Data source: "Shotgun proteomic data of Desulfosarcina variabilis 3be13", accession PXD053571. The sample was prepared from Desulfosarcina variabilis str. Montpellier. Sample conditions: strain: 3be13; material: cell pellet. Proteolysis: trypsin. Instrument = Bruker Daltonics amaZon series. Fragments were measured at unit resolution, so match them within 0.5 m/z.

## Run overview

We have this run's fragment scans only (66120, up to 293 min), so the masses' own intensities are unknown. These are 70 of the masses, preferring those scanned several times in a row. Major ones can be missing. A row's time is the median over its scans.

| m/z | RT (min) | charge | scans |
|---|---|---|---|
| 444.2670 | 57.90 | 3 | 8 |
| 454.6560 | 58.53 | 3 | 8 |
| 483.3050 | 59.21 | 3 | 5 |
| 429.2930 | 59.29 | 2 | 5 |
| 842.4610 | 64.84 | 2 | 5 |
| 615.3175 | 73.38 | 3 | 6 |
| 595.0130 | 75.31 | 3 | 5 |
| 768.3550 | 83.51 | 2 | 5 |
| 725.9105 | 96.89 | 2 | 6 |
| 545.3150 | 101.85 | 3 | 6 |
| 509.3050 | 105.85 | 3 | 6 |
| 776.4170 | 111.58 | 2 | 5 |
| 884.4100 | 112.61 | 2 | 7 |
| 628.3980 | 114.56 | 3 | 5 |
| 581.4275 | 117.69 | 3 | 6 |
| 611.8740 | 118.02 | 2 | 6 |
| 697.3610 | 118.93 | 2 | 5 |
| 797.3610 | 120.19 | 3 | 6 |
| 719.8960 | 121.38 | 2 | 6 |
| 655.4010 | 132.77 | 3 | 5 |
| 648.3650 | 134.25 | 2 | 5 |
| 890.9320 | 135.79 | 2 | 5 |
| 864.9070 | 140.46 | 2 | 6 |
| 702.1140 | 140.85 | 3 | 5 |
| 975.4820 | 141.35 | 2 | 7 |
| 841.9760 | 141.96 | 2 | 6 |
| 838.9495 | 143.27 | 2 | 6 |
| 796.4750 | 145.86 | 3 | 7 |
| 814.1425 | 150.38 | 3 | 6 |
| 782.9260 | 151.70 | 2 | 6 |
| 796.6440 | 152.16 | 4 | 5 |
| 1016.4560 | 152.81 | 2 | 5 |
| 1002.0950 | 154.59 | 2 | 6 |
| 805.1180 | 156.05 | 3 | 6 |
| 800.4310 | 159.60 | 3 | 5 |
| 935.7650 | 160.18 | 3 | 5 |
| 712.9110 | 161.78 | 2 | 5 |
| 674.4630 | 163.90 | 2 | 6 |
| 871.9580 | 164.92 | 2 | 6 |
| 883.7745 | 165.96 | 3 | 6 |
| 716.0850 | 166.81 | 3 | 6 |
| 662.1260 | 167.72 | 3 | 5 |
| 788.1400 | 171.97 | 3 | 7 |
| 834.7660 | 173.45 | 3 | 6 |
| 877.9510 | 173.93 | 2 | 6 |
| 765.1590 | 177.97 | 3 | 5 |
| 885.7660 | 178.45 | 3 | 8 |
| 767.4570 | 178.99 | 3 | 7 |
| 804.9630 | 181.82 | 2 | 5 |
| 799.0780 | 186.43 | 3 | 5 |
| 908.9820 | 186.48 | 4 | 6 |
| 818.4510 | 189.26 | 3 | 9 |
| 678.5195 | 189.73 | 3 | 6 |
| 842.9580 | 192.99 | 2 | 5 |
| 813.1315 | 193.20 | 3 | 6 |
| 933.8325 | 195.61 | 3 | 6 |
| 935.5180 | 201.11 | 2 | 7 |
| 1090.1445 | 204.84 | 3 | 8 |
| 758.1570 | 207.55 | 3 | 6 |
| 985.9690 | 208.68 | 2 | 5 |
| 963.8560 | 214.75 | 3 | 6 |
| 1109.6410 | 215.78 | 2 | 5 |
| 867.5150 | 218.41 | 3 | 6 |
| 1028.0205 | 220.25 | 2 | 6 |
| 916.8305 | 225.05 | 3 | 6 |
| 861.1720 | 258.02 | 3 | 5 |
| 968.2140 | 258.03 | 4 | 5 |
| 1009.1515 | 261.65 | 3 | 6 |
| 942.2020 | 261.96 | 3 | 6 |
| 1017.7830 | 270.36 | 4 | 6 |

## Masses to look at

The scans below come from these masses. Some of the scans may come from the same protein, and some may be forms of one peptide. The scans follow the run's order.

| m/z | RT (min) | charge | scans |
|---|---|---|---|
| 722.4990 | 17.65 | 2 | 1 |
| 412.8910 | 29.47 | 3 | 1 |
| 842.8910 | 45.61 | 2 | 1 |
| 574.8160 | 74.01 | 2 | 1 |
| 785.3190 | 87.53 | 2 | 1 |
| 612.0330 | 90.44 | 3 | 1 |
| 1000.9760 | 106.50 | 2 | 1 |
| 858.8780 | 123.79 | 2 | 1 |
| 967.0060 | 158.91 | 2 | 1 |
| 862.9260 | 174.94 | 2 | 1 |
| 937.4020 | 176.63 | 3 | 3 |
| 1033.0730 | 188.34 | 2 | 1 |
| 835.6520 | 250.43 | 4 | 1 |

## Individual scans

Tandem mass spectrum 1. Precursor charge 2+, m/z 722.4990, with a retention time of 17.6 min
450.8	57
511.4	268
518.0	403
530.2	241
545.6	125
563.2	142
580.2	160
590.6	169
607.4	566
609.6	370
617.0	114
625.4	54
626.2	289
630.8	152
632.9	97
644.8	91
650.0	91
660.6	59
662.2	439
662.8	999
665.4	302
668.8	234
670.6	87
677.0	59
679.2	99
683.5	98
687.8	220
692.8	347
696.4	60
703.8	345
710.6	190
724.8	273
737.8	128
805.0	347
Peptide call: none found

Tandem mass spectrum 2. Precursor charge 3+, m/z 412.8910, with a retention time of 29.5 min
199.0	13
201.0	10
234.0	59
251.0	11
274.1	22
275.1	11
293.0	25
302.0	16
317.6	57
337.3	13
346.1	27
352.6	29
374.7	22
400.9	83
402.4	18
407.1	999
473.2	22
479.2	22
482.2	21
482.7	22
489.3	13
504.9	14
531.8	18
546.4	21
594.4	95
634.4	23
Peptide call: GHPIGATGGSQVR, 99%
Matched peaks:
- 374.7: b9++
- 407.1: parent-H2O+++
- 482.2: b11++
- 546.4: y5
- 634.4: b7

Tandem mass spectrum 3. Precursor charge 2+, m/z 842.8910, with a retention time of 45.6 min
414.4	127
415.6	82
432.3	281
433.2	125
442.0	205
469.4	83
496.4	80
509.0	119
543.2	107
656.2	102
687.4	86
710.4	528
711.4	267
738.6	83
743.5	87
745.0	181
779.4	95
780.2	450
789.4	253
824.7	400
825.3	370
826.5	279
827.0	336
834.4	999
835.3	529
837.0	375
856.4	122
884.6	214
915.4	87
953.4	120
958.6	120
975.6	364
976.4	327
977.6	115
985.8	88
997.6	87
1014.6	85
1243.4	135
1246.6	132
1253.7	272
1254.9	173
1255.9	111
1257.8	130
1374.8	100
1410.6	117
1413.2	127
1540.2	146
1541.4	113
Peptide call: unassigned

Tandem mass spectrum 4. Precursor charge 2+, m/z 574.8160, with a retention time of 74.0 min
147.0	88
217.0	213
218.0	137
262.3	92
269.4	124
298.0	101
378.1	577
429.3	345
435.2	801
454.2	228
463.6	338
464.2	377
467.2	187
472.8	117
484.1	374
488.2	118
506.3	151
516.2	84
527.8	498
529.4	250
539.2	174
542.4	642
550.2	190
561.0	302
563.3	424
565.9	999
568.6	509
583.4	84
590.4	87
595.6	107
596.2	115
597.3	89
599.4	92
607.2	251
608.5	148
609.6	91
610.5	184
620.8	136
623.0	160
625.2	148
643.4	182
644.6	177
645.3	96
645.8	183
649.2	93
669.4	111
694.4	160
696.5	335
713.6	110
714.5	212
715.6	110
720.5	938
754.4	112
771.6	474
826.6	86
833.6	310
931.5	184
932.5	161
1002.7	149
Peptide call: DTVILTAGC[+57.0215]AK, 99%
Matched peaks:
- 147.0: y1
- 217.0: b2
- 378.1: y3
- 429.3: b4
- 435.2: y4
- 506.3: y5
- 542.4: b5
- 565.9: parent-H2O++
- 590.4: y6-NH3
- 607.2: y6
- 643.4: b6
- 696.5: b7-H2O
- 714.5: b7
- 715.6: b7 13C
- 720.5: y7
- 771.6: b8
- 833.6: y8
- 931.5: b9
- 1002.7: b10

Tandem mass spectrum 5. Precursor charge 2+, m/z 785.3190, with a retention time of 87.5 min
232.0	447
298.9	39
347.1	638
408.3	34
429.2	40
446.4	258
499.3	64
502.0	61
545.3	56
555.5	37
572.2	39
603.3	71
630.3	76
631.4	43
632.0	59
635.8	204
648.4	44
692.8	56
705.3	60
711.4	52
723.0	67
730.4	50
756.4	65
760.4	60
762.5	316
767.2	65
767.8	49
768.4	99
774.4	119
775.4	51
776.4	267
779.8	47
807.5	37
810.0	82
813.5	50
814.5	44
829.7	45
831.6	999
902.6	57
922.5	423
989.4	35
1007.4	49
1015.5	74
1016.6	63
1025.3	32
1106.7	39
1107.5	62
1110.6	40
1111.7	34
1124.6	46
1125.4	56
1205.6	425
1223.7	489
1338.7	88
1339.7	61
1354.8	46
Peptide call: EGIC[+57.0215]GMC[+57.0215]GC[+57.0215]VVN[+0.9840]GR, 98%
Matched peaks:
- 232.0: y2
- 347.1: y3
- 446.4: y4
- 499.3: b5-H2O
- 545.3: y5
- 630.3: b6-H2O
- 635.8: y11++
- 648.4: b6
- 705.3: y6
- 762.5: y7
- 776.4: parent-H2O++
- 922.5: y8
- 1007.4: b9-H2O
- 1025.3: b9
- 1110.6: y10
- 1111.7: y10 13C
- 1124.6: b10
- 1205.6: b11-H2O
- 1223.7: b11
- 1338.7: b12
- 1339.7: b12 13C

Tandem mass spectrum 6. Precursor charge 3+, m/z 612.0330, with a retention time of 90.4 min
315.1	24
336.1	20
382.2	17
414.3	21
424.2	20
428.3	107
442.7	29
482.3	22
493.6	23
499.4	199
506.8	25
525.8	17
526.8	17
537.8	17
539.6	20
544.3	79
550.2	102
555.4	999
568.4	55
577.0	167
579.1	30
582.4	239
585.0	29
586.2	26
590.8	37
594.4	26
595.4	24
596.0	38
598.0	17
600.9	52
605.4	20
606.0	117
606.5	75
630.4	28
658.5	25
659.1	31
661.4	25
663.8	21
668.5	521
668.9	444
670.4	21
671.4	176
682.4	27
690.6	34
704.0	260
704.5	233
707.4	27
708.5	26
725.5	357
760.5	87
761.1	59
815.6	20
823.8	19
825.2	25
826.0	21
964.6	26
Peptide call: VSQLALLPQGRPEAAKR, 99%
Matched peaks:
- 315.1: b3
- 428.3: b4
- 482.3: b5-NH3
- 499.4: b5
- 506.8: y9++
- 550.2: y15+++
- 555.4: y10++
- 582.4: b11++
- 594.4: b6-H2O
- 606.0: parent-H2O+++
- 668.5: y12++
- 671.4: y6
- 704.0: y13++
- 725.5: b7
- 760.5: y14++

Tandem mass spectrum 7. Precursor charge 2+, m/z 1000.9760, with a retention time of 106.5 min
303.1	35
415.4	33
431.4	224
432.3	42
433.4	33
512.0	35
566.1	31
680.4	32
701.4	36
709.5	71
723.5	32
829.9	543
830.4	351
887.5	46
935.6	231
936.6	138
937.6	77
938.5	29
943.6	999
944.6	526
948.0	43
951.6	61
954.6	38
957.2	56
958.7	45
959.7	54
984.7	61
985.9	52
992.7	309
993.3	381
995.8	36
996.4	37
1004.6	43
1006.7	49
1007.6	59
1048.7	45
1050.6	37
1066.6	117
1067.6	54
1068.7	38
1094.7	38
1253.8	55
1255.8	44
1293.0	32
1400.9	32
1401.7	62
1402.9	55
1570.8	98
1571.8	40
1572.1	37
Peptide call: DIDASVFC[+57.0215]SAPEYDKQR, 99%
Matched peaks:
- 415.4: b4
- 431.4: y3
- 432.3: y3 13C
- 709.5: y5
- 935.6: y7
- 936.6: y7 13C
- 943.6: y16++
- 1006.7: y8
- 1048.7: b10-H2O
- 1066.6: b10
- 1067.6: b10 13C
- 1253.8: y10
- 1400.9: y11
- 1570.8: b14
- 1571.8: b14 13C

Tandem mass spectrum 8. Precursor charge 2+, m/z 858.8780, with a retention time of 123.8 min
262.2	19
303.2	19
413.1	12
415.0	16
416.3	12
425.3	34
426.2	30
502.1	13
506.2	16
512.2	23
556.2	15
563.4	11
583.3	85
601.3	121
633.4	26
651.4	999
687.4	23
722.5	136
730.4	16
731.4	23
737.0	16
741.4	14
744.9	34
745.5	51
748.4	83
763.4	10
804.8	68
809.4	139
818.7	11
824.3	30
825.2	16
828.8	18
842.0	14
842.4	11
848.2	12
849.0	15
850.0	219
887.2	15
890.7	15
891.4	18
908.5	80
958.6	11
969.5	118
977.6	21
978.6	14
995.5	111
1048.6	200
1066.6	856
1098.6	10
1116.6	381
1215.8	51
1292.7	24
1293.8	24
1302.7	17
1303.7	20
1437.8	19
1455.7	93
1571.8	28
Relative to scan 7, the neutral mass is about 284.20 Da lighter. Shared peaks include scan 7's b10. Moved by the same mass: that scan's y5 to 425.3 (y3 here), y7 to 651.4 (y5 here), y8 to 722.5 (y6 here), y10 to 969.5 (y8 here), y11 to 1116.6 (y9 here).
Peptide call: DIDASVFC[+57.0215]SAPEYDK, 99%
Matched peaks:
- 425.3: y3
- 583.3: b6-H2O
- 601.3: b6
- 633.4: y5-H2O
- 651.4: y5
- 687.4: y12++
- 722.5: y6
- 731.4: b7-NH3
- 744.9: y13++
- 748.4: b7
- 809.4: y7
- 850.0: parent-H2O++
- 908.5: b8
- 969.5: y8
- 977.6: b9-H2O
- 978.6: b9-H2O 13C
- 995.5: b9
- 1048.6: b10-H2O
- 1066.6: b10
- 1116.6: y9
- 1215.8: y10
- 1292.7: b12
- 1293.8: b12 13C
- 1455.7: b13

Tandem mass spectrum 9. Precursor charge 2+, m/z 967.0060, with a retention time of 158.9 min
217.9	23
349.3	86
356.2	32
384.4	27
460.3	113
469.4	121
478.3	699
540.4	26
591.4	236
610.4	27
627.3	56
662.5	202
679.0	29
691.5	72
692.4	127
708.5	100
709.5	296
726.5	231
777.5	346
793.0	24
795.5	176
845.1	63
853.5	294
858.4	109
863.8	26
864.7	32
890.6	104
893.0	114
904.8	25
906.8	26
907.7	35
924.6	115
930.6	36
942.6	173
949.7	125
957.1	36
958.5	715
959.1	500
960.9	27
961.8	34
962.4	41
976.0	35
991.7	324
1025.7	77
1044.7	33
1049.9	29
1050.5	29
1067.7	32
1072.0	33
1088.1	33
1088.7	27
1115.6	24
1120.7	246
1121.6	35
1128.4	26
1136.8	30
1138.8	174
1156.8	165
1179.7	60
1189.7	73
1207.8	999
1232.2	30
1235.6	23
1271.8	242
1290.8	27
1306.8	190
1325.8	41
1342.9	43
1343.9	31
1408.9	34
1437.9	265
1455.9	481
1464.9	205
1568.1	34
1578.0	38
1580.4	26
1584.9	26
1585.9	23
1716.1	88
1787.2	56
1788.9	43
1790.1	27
Peptide call: LNQIGTVSETLDAIEMAK, 99%
Matched peaks:
- 349.3: y3
- 356.2: b3
- 469.4: b4
- 478.3: y4
- 591.4: y5
- 610.4: b6-NH3
- 662.5: y6
- 708.5: b7-H2O
- 709.5: b7-NH3
- 726.5: b7
- 777.5: y7
- 795.5: b8-H2O
- 853.5: y16++
- 890.6: y8
- 924.6: b9-H2O
- 942.6: b9
- 958.5: parent-H2O++
- 991.7: y9
- 1025.7: b10-H2O
- 1120.7: y10
- 1121.6: y10 13C
- 1138.8: b11-H2O
- 1156.8: b11
- 1189.7: y11-H2O
- 1207.8: y11
- 1271.8: b12
- 1306.8: y12
- 1325.8: b13-NH3
- 1342.9: b13
- 1343.9: b13 13C
- 1437.9: b14-H2O
- 1455.9: b14
- 1464.9: y14
- 1578.0: y15
- 1584.9: b15
- 1585.9: b15 13C
- 1716.1: b16

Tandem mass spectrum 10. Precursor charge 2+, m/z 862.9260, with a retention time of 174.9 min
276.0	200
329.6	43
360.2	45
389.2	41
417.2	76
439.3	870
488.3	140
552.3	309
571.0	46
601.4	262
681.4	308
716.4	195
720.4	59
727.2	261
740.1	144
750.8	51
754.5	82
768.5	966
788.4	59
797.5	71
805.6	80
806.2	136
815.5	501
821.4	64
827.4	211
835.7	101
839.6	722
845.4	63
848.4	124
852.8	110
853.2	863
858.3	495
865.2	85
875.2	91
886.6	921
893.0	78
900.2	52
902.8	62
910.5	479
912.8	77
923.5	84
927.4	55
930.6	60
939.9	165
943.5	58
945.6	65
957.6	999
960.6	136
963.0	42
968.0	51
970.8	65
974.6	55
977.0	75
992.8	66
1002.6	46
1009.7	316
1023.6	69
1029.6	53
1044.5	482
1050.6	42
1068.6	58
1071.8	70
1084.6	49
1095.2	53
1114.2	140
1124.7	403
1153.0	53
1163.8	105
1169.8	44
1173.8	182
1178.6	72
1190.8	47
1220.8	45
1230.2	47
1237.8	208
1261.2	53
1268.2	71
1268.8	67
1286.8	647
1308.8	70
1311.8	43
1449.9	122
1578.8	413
Peptide call: DMGLALDVAASELYEK, 99%
Matched peaks:
- 276.0: y2 or a3
- 389.2: a4
- 417.2: b4
- 439.3: y3
- 488.3: b5
- 552.3: y4
- 601.4: b6
- 681.4: y5
- 716.4: b7
- 740.1: y14++
- 768.5: y6
- 797.5: b8-H2O
- 805.6: y15++
- 815.5: b8
- 821.4: y7-H2O
- 839.6: y7
- 886.6: b9
- 910.5: y8
- 957.6: b10
- 1009.7: y9
- 1044.5: b11
- 1124.7: y10
- 1173.8: b12
- 1220.8: y11-NH3
- 1237.8: y11
- 1268.8: b13-H2O
- 1286.8: b13
- 1308.8: y12
- 1449.9: b14
- 1578.8: b15

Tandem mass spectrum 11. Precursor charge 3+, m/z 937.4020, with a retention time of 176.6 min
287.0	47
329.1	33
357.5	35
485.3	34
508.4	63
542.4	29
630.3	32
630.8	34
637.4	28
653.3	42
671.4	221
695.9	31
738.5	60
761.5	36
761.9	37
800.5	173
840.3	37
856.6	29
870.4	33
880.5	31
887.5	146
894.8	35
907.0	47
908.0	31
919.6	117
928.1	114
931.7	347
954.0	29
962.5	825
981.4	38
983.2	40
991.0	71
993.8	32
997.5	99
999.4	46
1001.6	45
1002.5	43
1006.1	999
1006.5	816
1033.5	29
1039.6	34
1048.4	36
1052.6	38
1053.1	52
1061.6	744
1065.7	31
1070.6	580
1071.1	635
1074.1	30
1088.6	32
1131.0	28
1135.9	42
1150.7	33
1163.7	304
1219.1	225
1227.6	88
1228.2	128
Peptide call: GADIQWESPFGTMMPAYYAMHAQAH, 90%
Matched peaks:
- 485.3: b5
- 653.3: b6-H2O
- 671.4: b6
- 695.9: y12++
- 761.5: y13++
- 800.5: b7
- 870.4: b8-NH3
- 887.5: b8
- 931.7: parent-H2O+++
- 962.5: y17++
- 1006.1: y18++
- 1061.6: y19-H2O++
- 1070.6: y19++
- 1163.7: y20++
- 1227.6: y21++

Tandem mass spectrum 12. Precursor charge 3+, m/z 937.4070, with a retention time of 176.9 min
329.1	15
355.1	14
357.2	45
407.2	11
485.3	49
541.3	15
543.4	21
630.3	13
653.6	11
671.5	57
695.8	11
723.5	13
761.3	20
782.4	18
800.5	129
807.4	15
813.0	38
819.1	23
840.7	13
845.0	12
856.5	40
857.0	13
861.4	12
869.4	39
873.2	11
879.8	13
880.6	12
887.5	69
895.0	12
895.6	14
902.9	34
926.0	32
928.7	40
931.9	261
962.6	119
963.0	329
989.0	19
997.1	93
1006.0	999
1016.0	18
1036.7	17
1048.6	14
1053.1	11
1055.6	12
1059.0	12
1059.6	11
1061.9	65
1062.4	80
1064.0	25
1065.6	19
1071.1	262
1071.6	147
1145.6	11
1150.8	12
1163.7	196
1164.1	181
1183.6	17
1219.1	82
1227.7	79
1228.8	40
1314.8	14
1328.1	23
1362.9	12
Same precursor as scan 11 and at about the same time. Shared peaks include scan 11's b5, b6, b7, b8, y17++, y18++, y20++ and y21++.
Peptide call: GADIQWESPFGTMMPAYYAMHAQAH, 99%
Matched peaks:
- 357.2: b4
- 485.3: b5
- 671.5: b6
- 800.5: b7
- 819.1: y21+++
- 856.5: y22+++
- 869.4: b8-H2O
- 887.5: b8
- 928.7: y8
- 931.9: parent-H2O+++
- 962.6: y17++
- 997.1: y18-H2O++
- 1006.0: y18++
- 1163.7: y20++
- 1227.7: y21++
- 1328.1: b24++

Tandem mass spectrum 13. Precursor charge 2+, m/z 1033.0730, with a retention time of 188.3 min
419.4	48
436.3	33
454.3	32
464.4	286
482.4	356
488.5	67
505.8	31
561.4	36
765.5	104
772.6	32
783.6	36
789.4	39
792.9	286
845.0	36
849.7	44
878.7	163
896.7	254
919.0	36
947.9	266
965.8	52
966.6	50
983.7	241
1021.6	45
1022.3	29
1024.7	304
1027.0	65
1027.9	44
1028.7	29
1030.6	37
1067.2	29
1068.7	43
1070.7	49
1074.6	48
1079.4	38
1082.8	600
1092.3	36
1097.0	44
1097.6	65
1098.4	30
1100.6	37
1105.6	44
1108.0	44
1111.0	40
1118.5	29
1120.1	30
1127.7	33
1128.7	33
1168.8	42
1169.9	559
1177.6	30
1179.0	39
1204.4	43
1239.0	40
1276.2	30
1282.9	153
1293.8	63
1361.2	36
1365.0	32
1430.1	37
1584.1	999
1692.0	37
Peptide call: LGPTLPGFLSPNVANVLVEK, 90%
Matched peaks:
- 464.4: b5-H2O
- 482.4: b5
- 488.5: y4
- 561.4: b6-H2O
- 765.5: b8-H2O
- 772.6: y7
- 783.6: b8
- 792.9: y15++
- 878.7: b9-H2O
- 896.7: b9
- 947.9: y18++
- 965.8: b10-H2O
- 983.7: b10
- 1082.8: y10
- 1169.9: y11
- 1282.9: y12
- 1293.8: b13
- 1365.0: b14
- 1430.1: y13
- 1584.1: y15

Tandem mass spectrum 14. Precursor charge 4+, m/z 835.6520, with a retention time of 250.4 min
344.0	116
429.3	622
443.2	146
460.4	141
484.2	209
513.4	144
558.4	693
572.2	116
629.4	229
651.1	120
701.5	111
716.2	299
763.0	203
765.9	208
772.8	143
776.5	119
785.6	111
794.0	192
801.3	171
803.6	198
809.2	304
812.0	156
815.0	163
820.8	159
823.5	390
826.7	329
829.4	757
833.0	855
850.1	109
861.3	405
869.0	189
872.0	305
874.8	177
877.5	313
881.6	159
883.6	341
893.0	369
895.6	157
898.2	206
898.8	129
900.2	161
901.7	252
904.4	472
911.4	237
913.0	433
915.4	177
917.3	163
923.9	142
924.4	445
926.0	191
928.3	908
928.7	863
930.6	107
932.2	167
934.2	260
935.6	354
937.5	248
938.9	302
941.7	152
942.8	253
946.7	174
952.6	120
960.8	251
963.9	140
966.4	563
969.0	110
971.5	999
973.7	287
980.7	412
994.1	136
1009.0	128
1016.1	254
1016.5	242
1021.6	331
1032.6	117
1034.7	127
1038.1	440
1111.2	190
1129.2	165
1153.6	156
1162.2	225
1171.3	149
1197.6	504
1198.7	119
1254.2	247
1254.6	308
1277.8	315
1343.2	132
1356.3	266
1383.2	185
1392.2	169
Peptide call: DIDVAEVHDC[+57.0215]FTIAEMLAYEALGFAEPGGAK, 99%
Matched peaks:
- 344.0: b3
- 429.3: y5
- 443.2: b4
- 558.4: y6
- 629.4: y7
- 776.5: y8
- 794.0: b14++
- 877.5: y17++
- 913.0: y18++
- 924.4: b16++
- 980.7: b17++
- 1016.1: b18++
- 1038.1: y29+++
- 1162.2: b20++
- 1197.6: b21++
- 1254.2: b22++
- 1356.3: b24++

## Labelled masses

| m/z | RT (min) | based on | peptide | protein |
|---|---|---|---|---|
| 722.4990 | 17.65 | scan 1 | unknown | - |
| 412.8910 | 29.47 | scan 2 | GHPIGATGGSQVR | propanoyl-CoA C-acyltransferase (A0A5K8A1T2) |
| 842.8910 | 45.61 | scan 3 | unknown | - |
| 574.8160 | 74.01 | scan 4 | DTVILTAGC[+57.0215]AK | Hydroxylamine reductase (A0A5K7YXN8) |
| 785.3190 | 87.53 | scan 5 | EGIC[+57.0215]GMC[+57.0215]GC[+57.0215]VVN[+0.9840]GR | Succinate dehydrogenase (A0A5K7ZRH7) |
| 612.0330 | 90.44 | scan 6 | VSQLALLPQGRPEAAKR | Succinate dehydrogenase (A0A5K7ZRH7) |
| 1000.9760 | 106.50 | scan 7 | DIDASVFC[+57.0215]SAPEYDKQR | propanoyl-CoA C-acyltransferase (A0A5K8A1T2) |
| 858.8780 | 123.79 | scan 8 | DIDASVFC[+57.0215]SAPEYDK | propanoyl-CoA C-acyltransferase (A0A5K8A1T2) |
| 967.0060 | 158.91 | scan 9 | LNQIGTVSETLDAIEMAK | eno |
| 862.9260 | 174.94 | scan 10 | DMGLALDVAASELYEK | eno |
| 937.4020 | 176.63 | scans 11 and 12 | GADIQWESPFGTMMPAYYAMHAQAH | propanoyl-CoA C-acyltransferase (A0A5K8A1T2) |
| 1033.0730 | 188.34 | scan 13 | LGPTLPGFLSPNVANVLVEK | Hydroxylamine reductase (A0A5K7YXN8) |
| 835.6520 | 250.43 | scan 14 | DIDVAEVHDC[+57.0215]FTIAEMLAYEALGFAEPGGAK | propanoyl-CoA C-acyltransferase (A0A5K8A1T2) |

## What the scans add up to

- Scans 2, 7, 8, 11, 12 and 14: 5 peptides of propanoyl-CoA C-acyltransferase (DSCO28_67860, A0A5K8A1T2, Desulfosarcina ovata). These scans cover residues 43-59, 128-152, 280-310 and 336-348 of its 389 residues.
- Scans 4 and 13: 2 peptides of Hydroxylamine reductase (hcp_1, A0A5K7YXN8, Desulfosarcina widdelii). These scans cover residues 421-431 and 509-528 of its 548 residues.
- Scans 5 and 6: 2 peptides of Succinate dehydrogenase (DSCO28_22290, A0A5K7ZRH7, Desulfosarcina ovata). These scans cover residues 64-77 and 186-202 of its 254 residues.
- Scans 9 and 10: 2 peptides of Enolase (eno, A0A5K7ZNI1, Desulfosarcina ovata). These scans cover residues 236-251 and 338-355 of its 425 residues.